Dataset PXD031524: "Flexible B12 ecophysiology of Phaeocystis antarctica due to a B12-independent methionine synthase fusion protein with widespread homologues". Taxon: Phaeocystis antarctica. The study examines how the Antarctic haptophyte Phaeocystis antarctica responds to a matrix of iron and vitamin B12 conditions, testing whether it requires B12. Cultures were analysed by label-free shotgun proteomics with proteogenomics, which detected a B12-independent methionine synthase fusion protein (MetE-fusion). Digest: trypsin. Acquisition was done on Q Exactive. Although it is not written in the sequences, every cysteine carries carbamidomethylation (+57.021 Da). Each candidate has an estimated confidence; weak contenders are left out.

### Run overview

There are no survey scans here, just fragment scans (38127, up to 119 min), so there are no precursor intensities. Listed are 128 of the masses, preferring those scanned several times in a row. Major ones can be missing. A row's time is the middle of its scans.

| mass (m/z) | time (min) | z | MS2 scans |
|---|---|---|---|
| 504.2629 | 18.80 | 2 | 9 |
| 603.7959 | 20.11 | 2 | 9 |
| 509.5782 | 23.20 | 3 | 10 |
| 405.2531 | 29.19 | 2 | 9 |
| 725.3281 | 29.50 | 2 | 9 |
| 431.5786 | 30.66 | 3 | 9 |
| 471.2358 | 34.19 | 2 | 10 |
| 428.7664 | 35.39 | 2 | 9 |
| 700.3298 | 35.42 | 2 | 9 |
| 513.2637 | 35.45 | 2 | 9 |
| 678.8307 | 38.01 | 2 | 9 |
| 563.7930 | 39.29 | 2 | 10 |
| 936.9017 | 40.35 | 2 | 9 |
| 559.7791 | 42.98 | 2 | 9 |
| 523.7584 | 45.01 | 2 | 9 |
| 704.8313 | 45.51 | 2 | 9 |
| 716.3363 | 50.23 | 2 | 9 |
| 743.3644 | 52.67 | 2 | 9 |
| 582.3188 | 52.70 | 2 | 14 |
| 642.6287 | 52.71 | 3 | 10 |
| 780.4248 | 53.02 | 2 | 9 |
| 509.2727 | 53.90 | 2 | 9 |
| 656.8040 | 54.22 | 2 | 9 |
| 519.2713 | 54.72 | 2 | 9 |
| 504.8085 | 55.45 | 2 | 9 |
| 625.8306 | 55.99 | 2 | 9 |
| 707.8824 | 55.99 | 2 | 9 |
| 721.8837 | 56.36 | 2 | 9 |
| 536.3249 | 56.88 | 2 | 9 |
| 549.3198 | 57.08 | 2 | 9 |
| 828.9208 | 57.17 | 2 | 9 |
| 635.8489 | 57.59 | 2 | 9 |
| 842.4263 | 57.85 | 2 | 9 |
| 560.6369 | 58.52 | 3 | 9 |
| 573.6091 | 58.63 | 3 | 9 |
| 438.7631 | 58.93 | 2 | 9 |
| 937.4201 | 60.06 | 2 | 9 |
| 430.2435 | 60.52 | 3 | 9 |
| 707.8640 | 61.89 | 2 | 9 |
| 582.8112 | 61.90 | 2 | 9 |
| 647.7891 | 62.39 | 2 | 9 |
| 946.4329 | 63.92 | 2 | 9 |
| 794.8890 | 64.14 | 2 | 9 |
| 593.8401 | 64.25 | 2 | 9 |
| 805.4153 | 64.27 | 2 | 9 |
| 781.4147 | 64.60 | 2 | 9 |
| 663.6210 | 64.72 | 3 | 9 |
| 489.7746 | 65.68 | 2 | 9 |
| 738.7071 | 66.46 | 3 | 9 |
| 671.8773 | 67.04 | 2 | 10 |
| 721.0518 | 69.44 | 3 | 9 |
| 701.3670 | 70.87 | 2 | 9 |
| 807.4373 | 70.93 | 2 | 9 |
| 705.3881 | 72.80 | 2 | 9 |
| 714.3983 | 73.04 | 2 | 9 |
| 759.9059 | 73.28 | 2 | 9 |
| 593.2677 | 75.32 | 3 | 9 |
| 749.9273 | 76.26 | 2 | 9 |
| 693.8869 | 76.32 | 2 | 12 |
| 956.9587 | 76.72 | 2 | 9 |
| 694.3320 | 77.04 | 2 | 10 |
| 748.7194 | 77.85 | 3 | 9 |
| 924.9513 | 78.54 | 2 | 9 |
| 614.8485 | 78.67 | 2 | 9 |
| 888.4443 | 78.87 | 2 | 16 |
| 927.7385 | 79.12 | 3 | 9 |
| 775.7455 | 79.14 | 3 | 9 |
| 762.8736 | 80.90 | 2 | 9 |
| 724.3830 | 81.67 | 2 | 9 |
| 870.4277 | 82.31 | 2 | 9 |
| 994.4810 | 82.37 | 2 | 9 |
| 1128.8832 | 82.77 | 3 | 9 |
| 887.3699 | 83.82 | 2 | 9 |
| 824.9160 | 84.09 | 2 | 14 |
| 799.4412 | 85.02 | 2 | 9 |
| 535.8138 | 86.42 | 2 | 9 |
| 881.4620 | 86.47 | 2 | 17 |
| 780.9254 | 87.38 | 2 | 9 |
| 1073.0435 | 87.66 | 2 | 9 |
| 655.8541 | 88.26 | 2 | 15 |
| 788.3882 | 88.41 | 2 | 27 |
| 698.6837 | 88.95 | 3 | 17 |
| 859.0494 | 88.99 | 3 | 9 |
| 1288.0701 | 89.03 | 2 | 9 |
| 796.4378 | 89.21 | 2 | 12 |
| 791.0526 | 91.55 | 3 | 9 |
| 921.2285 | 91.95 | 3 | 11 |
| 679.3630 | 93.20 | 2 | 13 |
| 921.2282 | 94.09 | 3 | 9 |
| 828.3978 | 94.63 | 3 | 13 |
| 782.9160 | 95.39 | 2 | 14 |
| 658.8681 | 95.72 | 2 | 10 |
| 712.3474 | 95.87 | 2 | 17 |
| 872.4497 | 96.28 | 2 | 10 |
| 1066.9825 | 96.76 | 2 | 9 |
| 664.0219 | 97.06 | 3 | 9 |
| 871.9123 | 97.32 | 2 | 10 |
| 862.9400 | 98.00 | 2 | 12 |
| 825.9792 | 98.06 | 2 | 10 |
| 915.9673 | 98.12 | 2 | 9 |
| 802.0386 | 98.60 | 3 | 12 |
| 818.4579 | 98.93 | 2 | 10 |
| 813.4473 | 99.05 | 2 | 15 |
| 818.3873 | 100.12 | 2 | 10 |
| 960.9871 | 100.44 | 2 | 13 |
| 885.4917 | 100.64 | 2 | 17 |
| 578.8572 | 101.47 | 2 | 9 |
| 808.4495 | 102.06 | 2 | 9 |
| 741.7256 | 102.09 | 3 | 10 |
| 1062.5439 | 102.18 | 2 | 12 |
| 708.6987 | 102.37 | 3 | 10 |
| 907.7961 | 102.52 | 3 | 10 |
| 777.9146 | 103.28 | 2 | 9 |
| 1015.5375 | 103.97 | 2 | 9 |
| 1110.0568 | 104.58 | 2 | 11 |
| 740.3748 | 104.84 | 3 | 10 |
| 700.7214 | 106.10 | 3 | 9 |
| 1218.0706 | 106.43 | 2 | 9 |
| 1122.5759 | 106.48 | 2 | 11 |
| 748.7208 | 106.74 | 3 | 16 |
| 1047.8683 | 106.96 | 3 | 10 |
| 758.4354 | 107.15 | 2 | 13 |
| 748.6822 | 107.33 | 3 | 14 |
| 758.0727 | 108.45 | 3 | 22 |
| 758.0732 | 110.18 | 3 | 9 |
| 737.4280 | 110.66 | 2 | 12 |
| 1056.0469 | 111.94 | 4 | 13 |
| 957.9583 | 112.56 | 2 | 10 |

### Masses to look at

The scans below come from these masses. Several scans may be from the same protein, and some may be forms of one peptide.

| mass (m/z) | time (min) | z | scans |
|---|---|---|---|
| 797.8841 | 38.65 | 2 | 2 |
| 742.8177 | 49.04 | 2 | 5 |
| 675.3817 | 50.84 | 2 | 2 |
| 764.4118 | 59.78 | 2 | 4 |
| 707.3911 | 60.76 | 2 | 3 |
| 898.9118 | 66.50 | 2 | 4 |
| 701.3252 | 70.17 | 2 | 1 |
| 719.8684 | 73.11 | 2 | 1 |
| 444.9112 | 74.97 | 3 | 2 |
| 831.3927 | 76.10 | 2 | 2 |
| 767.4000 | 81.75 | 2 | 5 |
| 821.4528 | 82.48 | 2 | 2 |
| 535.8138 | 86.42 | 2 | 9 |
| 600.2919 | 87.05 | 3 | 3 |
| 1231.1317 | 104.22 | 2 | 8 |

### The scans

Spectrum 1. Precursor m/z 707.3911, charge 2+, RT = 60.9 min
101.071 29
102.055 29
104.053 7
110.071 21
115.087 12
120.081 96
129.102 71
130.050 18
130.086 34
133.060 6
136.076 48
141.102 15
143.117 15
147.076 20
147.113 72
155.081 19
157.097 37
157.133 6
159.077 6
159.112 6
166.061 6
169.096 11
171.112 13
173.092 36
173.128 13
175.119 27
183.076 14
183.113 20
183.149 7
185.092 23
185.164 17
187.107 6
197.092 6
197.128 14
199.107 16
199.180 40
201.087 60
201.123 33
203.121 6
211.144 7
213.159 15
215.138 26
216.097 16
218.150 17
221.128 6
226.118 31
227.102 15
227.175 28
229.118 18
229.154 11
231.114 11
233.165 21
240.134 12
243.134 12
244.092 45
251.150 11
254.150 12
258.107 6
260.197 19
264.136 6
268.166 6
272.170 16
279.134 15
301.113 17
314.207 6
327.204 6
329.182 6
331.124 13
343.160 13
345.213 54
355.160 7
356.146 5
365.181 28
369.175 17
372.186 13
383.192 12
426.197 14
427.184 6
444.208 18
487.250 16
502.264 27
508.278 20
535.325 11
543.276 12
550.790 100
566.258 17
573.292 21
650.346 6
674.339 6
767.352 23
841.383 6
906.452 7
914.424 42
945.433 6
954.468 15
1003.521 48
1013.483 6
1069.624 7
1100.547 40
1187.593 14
First choice: LLSPPQQDFQLK, 0.99
Source protein: Aminopeptidase N-like N-terminal domain-containing protein (PANT1444_LOCUS581, A0A7S0DWZ7)
Fragment matches: 101.07: imm. Q, 120.08: imm. F, 129.10: y1-18, 130.09: y1-17, 147.11: y1, 199.18: a2, 227.18: b2, 260.20: y2, 314.21: b3, 502.26: y8(2+), 535.33: y4, 550.79: y9(2+), 566.26: int(PPQQD), 650.35: y5, 1003.52: y8, 1187.59: y10

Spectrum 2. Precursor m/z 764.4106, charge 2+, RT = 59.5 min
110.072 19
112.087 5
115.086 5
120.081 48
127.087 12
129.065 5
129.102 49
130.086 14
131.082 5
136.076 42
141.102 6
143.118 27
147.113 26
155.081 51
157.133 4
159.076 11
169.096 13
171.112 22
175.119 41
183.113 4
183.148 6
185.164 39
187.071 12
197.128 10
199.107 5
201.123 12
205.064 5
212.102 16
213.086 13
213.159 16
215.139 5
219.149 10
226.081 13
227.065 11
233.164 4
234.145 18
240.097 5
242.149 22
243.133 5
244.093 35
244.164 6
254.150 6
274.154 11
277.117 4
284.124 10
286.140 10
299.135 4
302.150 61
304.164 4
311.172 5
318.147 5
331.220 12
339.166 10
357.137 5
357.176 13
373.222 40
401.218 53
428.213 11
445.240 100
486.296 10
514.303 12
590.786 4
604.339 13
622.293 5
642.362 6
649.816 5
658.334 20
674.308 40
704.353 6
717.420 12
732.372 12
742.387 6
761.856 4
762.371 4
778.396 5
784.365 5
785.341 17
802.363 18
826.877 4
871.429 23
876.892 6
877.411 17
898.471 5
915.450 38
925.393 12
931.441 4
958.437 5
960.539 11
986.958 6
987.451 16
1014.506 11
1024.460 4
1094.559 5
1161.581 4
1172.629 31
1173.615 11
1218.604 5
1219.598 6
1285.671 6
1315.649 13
First choice: VIPGFVIQGGDPNSK, 0.99
Source protein: Peptidyl-prolyl cis-trans isomerase (PANT1444_LOCUS10763, A0A7S0EML3)
Fragment matches: 120.08: imm. F, 129.10: y1-18, 130.09: y1-17, 147.11: y1, 185.16: a2, 213.16: b2, 234.15: y2, 299.14: int(PNS), 302.15: int(PGF), 304.16: int(GFV), 401.22: int(PGFV), 428.21: y4-17, 445.24: y4, 514.30: b5, 642.36: int(PGFVIQ), 649.82: y13-17(2+), 658.33: y13(2+), 674.31: y7, 784.37: y8-18, 785.34: y8-17, 802.36: y8, 915.45: y9, 1014.51: y10, 1161.58: y11, 1218.60: y12, 1219.60: y12 iso1, 1315.65: y13

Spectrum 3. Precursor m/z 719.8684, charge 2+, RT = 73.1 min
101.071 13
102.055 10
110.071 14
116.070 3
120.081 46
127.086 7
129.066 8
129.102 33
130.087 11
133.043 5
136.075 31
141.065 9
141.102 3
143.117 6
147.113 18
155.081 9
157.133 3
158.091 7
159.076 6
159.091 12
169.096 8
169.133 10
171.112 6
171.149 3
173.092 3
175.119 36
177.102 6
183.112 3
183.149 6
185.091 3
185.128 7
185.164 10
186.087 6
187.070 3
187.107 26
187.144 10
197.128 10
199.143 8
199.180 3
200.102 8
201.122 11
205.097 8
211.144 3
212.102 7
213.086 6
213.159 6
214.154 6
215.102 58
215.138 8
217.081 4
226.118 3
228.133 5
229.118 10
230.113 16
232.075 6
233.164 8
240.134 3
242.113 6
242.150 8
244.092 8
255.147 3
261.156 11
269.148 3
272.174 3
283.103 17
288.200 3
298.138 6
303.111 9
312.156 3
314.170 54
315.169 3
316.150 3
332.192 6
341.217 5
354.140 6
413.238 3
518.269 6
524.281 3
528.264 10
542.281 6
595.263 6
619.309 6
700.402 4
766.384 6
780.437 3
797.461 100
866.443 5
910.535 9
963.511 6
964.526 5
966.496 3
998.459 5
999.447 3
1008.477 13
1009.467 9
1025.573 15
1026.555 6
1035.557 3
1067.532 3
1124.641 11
First choice: QGNATSLFTWANK selected as M+1, 0.85
Source protein: RNA helicase (PANT1444_LOCUS19043, A0A7S0I0Q3)
Fragment matches: 101.07: a1, 120.08: imm. F, 129.10: y1-18, 130.09: y1-17, 147.11: y1, 158.09: a2, 159.09: imm. W, 186.09: b2, 261.16: y2, 283.10: b3-17, 315.17: y3-17, 332.19: y3, 354.14: b4-17, 518.27: y4, 619.31: y5, 766.38: y6, 966.50: y8, 1067.53: y9

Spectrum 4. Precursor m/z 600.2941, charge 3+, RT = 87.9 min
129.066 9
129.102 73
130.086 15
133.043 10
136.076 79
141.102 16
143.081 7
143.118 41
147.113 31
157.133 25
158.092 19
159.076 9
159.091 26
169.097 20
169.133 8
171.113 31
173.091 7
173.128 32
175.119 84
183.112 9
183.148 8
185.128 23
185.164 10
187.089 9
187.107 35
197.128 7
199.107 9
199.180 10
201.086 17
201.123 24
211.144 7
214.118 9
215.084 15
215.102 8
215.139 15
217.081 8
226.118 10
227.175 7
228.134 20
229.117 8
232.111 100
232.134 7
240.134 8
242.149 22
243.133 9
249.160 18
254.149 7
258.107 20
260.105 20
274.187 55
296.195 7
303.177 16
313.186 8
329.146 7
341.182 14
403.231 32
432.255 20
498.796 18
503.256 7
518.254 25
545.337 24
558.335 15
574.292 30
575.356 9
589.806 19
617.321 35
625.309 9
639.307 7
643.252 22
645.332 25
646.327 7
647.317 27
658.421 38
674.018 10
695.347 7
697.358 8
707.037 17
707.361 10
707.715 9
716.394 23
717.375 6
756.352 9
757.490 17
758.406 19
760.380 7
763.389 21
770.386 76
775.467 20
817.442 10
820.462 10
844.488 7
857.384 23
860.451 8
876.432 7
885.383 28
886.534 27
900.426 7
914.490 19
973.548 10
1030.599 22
First choice: CVFVDLEPTVVDEVR plus a sodium ion in place of a proton (+21.982 Da), site not determined, 0.90
Source protein: Tubulin alpha chain (PANT1444_LOCUS2143, A0A7S0E048)
Fragment matches: 133.04: a1, 158.09: y1-17, 175.12: y1, 232.11: a2, 260.11: b2, 274.19: y2, 403.23: y3, 518.25: y4, 589.81: y10(2+), 617.32: y5, 647.32: y11(2+), 716.39: y6, 770.39: y13(2+), 817.44: y7, 857.38: a7, 885.38: b7, 914.49: y8

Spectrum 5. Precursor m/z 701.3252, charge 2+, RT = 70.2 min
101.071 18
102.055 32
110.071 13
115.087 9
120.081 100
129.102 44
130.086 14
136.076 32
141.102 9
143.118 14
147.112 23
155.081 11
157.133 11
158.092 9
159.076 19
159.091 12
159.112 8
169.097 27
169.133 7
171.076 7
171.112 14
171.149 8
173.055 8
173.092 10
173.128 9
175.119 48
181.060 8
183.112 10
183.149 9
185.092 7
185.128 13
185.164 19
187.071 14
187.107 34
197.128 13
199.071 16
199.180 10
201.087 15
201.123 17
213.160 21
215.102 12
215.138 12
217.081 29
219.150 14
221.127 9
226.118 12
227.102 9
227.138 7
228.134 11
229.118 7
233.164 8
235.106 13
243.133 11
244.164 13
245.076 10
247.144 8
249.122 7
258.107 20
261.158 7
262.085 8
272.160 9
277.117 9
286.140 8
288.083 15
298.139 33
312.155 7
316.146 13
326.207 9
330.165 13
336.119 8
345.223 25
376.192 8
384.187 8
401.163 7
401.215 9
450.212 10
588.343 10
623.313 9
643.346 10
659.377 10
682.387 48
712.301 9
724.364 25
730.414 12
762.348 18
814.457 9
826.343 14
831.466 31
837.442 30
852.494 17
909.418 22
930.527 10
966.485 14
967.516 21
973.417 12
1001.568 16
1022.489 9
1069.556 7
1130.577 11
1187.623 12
First choice: GDDFELTYDGLR selected as M+1, 0.95
Source protein: Aminopeptidase N-like N-terminal domain-containing protein (PANT1444_LOCUS581, A0A7S0DWZ7)
Fragment matches: 102.06: imm. E, 120.08: imm. F, 136.08: imm. Y, 158.09: y1-17, 173.06: b2, 175.12: y1, 286.14: int(DGL), 288.08: b3, 336.12: int(YDG), 345.22: y3, 623.31: y5, 724.36: y6, 837.44: y7, 966.49: y8

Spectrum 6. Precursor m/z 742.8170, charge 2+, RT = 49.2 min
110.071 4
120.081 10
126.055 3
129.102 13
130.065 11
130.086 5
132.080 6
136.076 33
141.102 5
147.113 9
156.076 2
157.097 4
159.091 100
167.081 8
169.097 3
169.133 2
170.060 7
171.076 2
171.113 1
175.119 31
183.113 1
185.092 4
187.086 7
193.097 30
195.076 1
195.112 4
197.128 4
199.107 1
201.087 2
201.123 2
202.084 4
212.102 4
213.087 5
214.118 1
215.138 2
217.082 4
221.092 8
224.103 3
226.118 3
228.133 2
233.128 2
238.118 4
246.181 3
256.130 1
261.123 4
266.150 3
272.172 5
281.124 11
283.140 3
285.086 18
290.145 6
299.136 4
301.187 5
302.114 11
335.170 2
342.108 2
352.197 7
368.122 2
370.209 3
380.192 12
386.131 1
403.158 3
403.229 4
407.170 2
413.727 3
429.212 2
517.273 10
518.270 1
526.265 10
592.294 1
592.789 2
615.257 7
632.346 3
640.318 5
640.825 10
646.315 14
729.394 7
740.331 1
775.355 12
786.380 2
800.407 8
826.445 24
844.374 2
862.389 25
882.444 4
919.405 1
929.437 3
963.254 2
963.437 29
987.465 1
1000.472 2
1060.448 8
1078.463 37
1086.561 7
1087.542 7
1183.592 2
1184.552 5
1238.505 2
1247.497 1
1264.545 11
First choice: GYWDTSEENLDR, 0.99
Source protein: CobN/magnesium chelatase domain-containing protein (PANT1444_LOCUS16358, A0A7S0F2E2)
Fragment matches: 136.08: imm. Y, 159.09: imm. W, 175.12: y1, 193.10: a2, 217.08: int(DT), 221.09: b2, 228.13: int(NL), 290.15: y2, 302.11: int(WD), 403.16: int(WDT), 403.23: y3, 407.17: b3, 517.27: y4, 646.32: y5, 775.36: y6, 844.37: y7-18, 862.39: y7, 963.44: y8, 1060.45: y9-18, 1078.46: y9, 1264.55: y10

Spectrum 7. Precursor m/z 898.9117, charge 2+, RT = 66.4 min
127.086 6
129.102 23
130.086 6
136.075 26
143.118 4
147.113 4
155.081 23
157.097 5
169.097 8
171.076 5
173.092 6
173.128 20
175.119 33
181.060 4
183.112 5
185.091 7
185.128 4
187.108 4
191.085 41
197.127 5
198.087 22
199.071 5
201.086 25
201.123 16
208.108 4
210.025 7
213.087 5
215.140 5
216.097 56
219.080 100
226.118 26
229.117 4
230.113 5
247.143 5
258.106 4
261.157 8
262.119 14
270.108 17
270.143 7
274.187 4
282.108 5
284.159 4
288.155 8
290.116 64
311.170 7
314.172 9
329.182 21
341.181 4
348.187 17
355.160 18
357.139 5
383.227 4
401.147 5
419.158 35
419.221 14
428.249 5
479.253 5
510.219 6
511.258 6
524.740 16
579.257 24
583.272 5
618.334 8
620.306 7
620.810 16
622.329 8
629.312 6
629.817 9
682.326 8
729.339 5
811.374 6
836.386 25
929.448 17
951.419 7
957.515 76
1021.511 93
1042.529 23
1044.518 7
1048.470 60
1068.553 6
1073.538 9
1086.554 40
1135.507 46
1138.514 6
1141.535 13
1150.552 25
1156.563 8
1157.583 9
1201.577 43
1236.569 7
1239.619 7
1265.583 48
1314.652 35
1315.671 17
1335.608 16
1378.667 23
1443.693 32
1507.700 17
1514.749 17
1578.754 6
First choice: M(ox)AAELDEPLEM(ox)NFVR, 0.99
Source protein: CobN/magnesium chelatase domain-containing protein (PANT1444_LOCUS16358, A0A7S0F2E2)
Fragment matches: 155.08: b2-64, 175.12: y1, 191.09: a2, 219.08: b2, 226.12: b3-64, 262.12: a3, 274.19: y2, 290.12: b3, 314.17: int(AEL), 355.16: b4-64, 401.15: b4-18, 419.16: b4, 511.26: y8(2+), 583.27: b6-64, 618.33: y5-64, 682.33: y5, 811.37: y6, 957.52: y8-64, 1021.51: y8, 1086.55: y9-64, 1150.55: y9, 1201.58: y10-64, 1265.58: y10, 1378.67: y11, 1507.70: y12, 1514.75: y13-64, 1578.75: y13
Probable co-eluting peptide: TNLVGHSGYLNTVTVSPDGSLCASGGK (3+, m/z 897.77): 147.11: y1, 216.10: b2, 261.16: y3, 329.18: b3, 348.19: y4, 419.22: y5, 428.25: b4, 579.26: y6, 622.33: b6, 836.39: y9, 929.45: b9, 951.42: y10, 1042.53: b10, 1048.47: y11, 1135.51: y12

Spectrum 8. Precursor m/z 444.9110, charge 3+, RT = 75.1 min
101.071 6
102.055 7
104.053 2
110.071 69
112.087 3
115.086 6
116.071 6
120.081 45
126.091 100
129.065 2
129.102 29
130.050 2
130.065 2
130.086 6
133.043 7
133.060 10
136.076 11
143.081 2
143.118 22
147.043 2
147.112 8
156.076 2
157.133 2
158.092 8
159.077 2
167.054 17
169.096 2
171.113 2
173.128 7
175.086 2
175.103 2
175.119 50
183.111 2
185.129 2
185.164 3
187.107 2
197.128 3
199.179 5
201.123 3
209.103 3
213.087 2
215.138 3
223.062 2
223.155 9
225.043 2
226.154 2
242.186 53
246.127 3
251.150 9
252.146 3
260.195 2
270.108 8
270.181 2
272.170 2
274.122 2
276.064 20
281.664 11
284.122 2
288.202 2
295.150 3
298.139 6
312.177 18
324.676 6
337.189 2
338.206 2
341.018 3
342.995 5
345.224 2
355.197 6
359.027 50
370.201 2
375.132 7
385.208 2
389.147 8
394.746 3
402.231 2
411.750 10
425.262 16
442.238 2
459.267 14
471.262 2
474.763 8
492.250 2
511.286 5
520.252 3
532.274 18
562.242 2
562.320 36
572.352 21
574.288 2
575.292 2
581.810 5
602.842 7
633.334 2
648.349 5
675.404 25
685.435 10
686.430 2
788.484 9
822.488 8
First choice: no reliable match

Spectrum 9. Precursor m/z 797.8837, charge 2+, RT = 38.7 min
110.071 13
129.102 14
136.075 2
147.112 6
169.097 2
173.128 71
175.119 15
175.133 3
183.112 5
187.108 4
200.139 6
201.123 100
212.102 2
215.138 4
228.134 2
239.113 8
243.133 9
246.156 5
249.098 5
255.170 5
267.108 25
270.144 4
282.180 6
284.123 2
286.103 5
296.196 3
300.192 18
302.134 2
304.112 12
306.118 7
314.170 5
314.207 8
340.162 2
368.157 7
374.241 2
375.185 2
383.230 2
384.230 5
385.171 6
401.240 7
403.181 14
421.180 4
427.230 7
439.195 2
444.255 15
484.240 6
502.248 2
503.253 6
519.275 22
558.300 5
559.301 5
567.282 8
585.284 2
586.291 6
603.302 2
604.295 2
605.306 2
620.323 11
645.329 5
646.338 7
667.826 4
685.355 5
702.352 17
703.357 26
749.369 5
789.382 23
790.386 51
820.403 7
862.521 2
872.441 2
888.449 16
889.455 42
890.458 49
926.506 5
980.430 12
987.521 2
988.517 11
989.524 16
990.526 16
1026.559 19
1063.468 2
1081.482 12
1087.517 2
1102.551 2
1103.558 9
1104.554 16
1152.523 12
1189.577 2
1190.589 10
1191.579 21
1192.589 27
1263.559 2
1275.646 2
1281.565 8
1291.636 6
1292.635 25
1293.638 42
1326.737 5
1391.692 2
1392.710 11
First choice: SLLEATCAETPSSTK, 0.99
Source protein: W2 domain-containing protein (PANT1444_LOCUS10982, A0A7S0EN83)
Fragment matches: 129.10: y1-18, 147.11: y1, 173.13: a2, 183.11: b2-18, 201.12: b2, 284.12: int(EAT-18), 296.20: b3-18, 302.13: int(EAT), 314.17: int(LEA), 314.21: b3, 375.19: y7(2+), 502.25: y5-17, 519.28: y5, 603.30: y6-17, 620.32: y6, 749.37: y7, 820.40: y8, 980.43: y9, 1063.47: y10-18, 1081.48: y10, 1152.52: y11, 1263.56: y12-18, 1281.57: y12

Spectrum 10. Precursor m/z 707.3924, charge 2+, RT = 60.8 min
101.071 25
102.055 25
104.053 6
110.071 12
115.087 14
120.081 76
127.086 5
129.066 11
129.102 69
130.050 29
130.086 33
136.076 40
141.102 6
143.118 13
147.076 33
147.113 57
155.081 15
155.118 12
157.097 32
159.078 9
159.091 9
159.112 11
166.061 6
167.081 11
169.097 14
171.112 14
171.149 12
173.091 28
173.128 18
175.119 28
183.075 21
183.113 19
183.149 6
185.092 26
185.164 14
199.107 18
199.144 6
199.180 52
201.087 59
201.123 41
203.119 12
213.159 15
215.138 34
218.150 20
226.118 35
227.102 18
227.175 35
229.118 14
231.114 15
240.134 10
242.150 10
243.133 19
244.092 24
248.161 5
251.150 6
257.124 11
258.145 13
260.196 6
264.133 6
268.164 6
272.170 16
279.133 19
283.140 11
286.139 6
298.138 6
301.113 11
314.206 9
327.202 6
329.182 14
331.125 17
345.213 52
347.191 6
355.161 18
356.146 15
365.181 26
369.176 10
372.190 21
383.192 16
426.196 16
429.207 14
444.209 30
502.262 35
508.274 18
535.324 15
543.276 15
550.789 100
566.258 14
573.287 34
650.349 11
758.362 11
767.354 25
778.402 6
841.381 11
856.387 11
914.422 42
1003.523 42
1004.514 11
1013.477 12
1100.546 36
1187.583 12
The same precursor as scan 1 and at about the same time. Recurring here: that scan's b3, y1, y2, y4, y5, y8, y8(2+) and y9(2+).
First choice: LLSPPQQDFQLK, 0.99
Source protein: Aminopeptidase N-like N-terminal domain-containing protein (PANT1444_LOCUS581, A0A7S0DWZ7)
Fragment matches: 101.07: imm. Q, 120.08: imm. F, 129.10: y1-18, 130.09: y1-17, 147.11: y1, 199.18: a2, 227.18: b2, 260.20: y2, 314.21: b3, 502.26: y8(2+), 535.32: y4, 550.79: y9(2+), 566.26: int(PPQQD), 650.35: y5, 778.40: y6, 1003.52: y8

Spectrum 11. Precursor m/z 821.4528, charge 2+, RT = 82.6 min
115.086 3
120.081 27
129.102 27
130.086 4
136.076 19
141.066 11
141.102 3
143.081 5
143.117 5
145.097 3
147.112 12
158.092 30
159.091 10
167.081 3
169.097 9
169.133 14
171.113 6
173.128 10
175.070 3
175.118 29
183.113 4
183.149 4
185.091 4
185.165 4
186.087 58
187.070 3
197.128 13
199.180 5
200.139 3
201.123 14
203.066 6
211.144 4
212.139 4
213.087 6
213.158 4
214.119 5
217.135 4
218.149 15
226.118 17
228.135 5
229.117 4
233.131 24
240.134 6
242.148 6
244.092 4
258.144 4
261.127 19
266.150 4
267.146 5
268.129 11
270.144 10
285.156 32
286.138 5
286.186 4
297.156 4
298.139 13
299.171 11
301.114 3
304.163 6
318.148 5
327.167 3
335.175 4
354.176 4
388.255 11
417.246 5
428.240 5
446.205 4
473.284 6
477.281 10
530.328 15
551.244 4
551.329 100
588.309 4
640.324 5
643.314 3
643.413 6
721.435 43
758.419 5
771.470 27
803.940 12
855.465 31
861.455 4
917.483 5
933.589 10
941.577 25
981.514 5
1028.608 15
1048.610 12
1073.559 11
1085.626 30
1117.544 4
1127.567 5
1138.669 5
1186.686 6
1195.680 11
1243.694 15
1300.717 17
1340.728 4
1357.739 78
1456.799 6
First choice: NAVGGGTGSGLGALLLER, 0.99
Source protein: Tubulin alpha chain (PANT1444_LOCUS2143, A0A7S0E048)
Fragment matches: 158.09: a2, 175.12: y1, 186.09: b2, 214.12: int(VGG), 228.14: int(AVG), 240.13: int(SGL-18), 242.15: int(LGA), 258.14: int(SGL), 267.15: b3-18, 268.13: b3-17, 285.16: b3, 299.17: int(GLGA), 304.16: y2, 417.25: y3, 530.33: y4, 643.41: y5, 771.47: y7, 941.58: y9, 1028.61: y10, 1085.63: y11, 1186.69: y12, 1243.69: y13, 1300.72: y14, 1340.73: y15-17, 1357.74: y15, 1456.80: y16

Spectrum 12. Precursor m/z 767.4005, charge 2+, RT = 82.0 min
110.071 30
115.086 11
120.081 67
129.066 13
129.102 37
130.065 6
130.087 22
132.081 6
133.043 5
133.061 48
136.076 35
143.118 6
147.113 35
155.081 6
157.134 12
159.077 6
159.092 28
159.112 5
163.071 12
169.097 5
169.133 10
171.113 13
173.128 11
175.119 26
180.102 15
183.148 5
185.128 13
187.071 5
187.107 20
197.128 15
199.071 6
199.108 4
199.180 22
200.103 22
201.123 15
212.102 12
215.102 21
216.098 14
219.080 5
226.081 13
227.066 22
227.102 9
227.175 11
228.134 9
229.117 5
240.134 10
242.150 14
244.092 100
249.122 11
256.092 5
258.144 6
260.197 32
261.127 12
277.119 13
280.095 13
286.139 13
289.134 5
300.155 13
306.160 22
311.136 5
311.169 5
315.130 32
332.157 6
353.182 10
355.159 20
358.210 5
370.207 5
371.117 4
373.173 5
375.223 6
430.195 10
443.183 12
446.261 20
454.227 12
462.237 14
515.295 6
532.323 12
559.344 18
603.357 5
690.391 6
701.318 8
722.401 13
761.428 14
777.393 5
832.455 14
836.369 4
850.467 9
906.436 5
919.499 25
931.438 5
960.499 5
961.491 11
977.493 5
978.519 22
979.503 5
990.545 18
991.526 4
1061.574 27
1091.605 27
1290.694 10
First choice: DVASVAASAASAPFLR selected as M+1, 0.90
Source protein: peptidylprolyl isomerase (PANT1444_LOCUS14886, A0A7S0EZR4)
Fragment matches: 120.08: imm. F, 175.12: y1, 187.11: a2, 215.10: b2, 242.15: int(VAA), 258.14: a3, 286.14: b3, 355.16: b4-18, 358.21: int(PFL), 373.17: b4, 454.23: b5-18, 515.30: y4-17, 532.32: y4, 603.36: y5, 690.39: y6, 761.43: y7, 919.50: y9, 990.55: y10, 1061.57: y11

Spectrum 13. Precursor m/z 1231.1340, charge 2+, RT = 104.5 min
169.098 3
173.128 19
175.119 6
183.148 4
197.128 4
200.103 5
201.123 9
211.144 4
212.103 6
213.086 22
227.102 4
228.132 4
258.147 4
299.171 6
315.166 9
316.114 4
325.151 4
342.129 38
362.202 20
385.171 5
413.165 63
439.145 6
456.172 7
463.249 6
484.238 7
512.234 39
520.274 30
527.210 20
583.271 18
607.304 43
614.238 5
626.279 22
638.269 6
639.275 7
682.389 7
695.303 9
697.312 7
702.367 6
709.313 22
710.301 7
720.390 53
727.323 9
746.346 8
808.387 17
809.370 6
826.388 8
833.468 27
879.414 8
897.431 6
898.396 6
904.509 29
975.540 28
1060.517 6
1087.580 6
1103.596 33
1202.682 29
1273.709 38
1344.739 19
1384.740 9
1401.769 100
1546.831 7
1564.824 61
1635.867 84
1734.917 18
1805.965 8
First choice: SINPDEAVAYGAAVQAAILSGTGSAK, 0.99
Source protein: Heat shock protein 70 (PANT1444_LOCUS8553, A0A7S0HIU1)
Fragment matches: 173.13: a2, 200.10: int(QA), 201.12: b2, 212.10: int(NP), 213.09: int(PD), 228.13: int(IN), 299.17: int(AVQ), 315.17: b3, 316.11: int(DEA), 342.13: int(PDE), 362.20: y4, 413.17: int(PDEA), 456.17: int(NPDE), 463.25: y5, 512.23: int(PDEAV), 520.27: y6, 583.27: int(PDEAVA), 607.30: y7, 638.27: b6-18, 702.37: y8-18, 709.31: b7-18, 710.30: b7-17, 720.39: y8, 727.32: b7, 808.39: b8-18, 809.37: b8-17, 826.39: b8, 833.47: y9, 879.41: b9-18, 897.43: b9, 904.51: y10, 975.54: y11, 1103.60: y12, 1202.68: y13, 1273.71: y14, 1344.74: y15, 1384.74: y16-17, 1401.77: y16, 1546.83: y17-18, 1564.82: y17, 1635.87: y18, 1734.92: y19, 1805.97: y20

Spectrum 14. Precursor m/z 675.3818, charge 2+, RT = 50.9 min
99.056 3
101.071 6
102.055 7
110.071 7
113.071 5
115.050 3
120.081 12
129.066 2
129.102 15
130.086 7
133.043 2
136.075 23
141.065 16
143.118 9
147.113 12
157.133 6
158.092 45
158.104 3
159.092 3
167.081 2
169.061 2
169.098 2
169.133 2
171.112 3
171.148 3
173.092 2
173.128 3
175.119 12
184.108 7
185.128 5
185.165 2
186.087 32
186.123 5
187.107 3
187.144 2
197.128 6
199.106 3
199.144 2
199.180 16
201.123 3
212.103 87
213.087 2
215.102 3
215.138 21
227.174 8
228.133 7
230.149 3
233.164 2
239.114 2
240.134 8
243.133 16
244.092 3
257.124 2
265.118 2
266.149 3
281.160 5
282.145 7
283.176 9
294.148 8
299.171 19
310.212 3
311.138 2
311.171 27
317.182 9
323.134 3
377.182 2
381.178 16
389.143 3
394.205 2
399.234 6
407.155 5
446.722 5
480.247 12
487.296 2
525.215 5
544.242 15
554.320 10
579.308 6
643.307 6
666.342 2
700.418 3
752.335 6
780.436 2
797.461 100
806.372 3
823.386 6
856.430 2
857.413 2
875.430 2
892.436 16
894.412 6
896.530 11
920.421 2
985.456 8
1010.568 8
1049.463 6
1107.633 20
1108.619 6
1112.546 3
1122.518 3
First choice: IEPNVPNVQLAR, 0.99
Source protein: W2 domain-containing protein (PANT1444_LOCUS10982, A0A7S0EN83)
Fragment matches: 101.07: imm. Q, 102.06: imm. E, 158.09: y1-17, 175.12: y1, 215.14: a2, 243.13: b2, 311.17: int(PNV), 399.23: y7(2+), 487.30: y4, 554.32: y10(2+), 700.42: y6, 780.44: y7-17, 797.46: y7, 896.53: y8, 1010.57: y9, 1107.63: y10
Probable co-eluting peptide: NALENYVYSM(ox)K (2+, m/z 674.32): 147.11: y1, 186.09: b2, 294.15: y2, 299.17: b3, 381.18: y3, 544.24: y4, 643.31: y5, 806.37: y6, 920.42: y7, 1049.46: y8

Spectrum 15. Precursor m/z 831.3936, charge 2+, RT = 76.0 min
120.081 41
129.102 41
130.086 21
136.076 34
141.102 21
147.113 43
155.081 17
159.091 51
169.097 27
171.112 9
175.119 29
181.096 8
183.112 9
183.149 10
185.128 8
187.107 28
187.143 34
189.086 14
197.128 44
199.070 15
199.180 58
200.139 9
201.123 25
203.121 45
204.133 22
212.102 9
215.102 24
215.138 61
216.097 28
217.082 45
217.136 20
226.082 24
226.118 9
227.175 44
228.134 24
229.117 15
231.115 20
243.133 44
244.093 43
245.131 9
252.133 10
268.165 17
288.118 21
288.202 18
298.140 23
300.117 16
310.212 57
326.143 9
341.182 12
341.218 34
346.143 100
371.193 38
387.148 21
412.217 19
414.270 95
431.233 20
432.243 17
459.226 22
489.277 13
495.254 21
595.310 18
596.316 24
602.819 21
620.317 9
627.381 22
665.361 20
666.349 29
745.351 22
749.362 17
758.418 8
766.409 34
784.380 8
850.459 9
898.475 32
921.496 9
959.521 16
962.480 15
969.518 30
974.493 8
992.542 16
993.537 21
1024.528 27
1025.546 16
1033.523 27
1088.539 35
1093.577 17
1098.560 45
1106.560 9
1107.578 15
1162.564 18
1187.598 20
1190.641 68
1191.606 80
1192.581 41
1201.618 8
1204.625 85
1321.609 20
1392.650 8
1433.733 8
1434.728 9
First choice: ATPAESDGAIMEWVGK, 0.90
Source protein: W2 domain-containing protein (PANT1444_LOCUS10982, A0A7S0EN83)
Fragment matches: 129.10: y1-18, 130.09: y1-17, 147.11: y1, 155.08: b2-18, 159.09: imm. W, 187.11: y2-17, 204.13: y2, 252.13: b3-18, 341.18: b4, 489.28: y4, 745.35: y14(2+), 749.36: y6, 1192.58: y11, 1321.61: y12, 1392.65: y13

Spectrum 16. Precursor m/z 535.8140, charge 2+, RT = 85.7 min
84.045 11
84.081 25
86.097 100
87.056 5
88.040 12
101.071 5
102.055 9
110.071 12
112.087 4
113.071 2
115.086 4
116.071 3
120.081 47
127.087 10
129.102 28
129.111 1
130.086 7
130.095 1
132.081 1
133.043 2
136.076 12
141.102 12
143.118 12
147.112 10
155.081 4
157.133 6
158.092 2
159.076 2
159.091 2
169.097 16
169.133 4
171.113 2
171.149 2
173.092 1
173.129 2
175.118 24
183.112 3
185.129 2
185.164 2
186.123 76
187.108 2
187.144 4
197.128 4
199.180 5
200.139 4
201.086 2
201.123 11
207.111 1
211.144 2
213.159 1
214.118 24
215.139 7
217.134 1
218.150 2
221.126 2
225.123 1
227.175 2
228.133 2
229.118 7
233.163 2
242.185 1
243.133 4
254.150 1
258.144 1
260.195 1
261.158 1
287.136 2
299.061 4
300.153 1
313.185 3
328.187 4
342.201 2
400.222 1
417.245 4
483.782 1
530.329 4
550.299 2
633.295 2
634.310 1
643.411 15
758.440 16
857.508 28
First choice: NVVDLLLER, 0.99
Source protein: CobN/magnesium chelatase domain-containing protein (PANT1444_LOCUS16358, A0A7S0F2E2)
Fragment matches: 84.05: imm. E-18, 86.10: imm. L/I, 87.06: a1, 88.04: imm. D, 102.06: imm. E, 112.09: imm. R-17, 129.11: imm. R, 158.09: y1-17, 175.12: y1, 186.12: a2, 199.18: int(LL-28), 201.12: int(DL-28), 214.12: b2, 215.14: int(LE-28), 225.12: int(LE-18), 227.18: int(LL), 229.12: int(DL), 243.13: int(LE), 287.14: y2-17, 313.19: b3, 328.19: int(VDL), 342.20: int(DLL), 400.22: y3-17, 417.25: y3, 530.33: y4, 643.41: y5, 758.44: y6, 857.51: y7

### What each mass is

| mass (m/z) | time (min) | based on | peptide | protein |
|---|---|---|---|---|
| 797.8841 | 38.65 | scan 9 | SLLEATCAETPSSTK | W2 domain-containing protein (A0A7S0EN83) |
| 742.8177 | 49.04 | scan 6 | GYWDTSEENLDR | CobN/magnesium chelatase domain-containing protein (A0A7S0F2E2) |
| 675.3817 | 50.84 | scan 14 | IEPNVPNVQLAR | W2 domain-containing protein (A0A7S0EN83) |
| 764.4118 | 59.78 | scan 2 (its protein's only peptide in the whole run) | VIPGFVIQGGDPNSK | Peptidyl-prolyl cis-trans isomerase (A0A7S0EML3) (rests on one peptide) |
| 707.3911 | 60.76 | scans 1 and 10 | LLSPPQQDFQLK | Aminopeptidase N-like N-terminal domain-containing protein (A0A7S0DWZ7) |
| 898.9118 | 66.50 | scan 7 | M(ox)AAELDEPLEM(ox)NFVR | CobN/magnesium chelatase domain-containing protein (A0A7S0F2E2) |
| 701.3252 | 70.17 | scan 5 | GDDFELTYDGLR selected as M+1 | Aminopeptidase N-like N-terminal domain-containing protein (A0A7S0DWZ7) |
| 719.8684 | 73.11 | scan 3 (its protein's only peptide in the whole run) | QGNATSLFTWANK selected as M+1 | RNA helicase (A0A7S0I0Q3) (rests on one peptide) |
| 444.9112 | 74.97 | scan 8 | not assigned | - |
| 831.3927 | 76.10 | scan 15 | ATPAESDGAIMEWVGK | W2 domain-containing protein (A0A7S0EN83) |
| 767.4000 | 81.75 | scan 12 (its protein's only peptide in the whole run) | DVASVAASAASAPFLR selected as M+1 | peptidylprolyl isomerase (A0A7S0EZR4) (rests on one peptide) |
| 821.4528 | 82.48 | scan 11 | NAVGGGTGSGLGALLLER | Tubulin alpha chain (A0A7S0E048) |
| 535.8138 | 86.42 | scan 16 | NVVDLLLER | CobN/magnesium chelatase domain-containing protein (A0A7S0F2E2) |
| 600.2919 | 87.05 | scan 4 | CVFVDLEPTVVDEVR with a sodium ion in place of a proton (+21.982 Da) (unlocalised) | Tubulin alpha chain (A0A7S0E048) |
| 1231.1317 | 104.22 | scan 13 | SINPDEAVAYGAAVQAAILSGTGSAK | Heat shock protein 70 (A0A7S0HIU1) |

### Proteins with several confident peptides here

- Scans 1, 5 and 10: 2 peptides of Aminopeptidase N-like N-terminal domain-containing protein (PANT1444_LOCUS581, A0A7S0DWZ7). These scans cover residues 11-34 of its 197 residues.
- Scans 4 and 11: 2 peptides of Tubulin alpha chain (PANT1444_LOCUS2143, A0A7S0E048). These scans cover residues 65-79 and 139-156 of its 340 residues.
- Scans 6, 7 and 16: 3 peptides of CobN/magnesium chelatase domain-containing protein (PANT1444_LOCUS16358, A0A7S0F2E2). These scans cover residues 328-336, 430-444 and 675-686 of its 691 residues.
- Scans 9, 14 and 15: 3 peptides of W2 domain-containing protein (PANT1444_LOCUS10982, A0A7S0EN83). These scans cover residues 267-282, 284-295 and 300-314 of its 421 residues.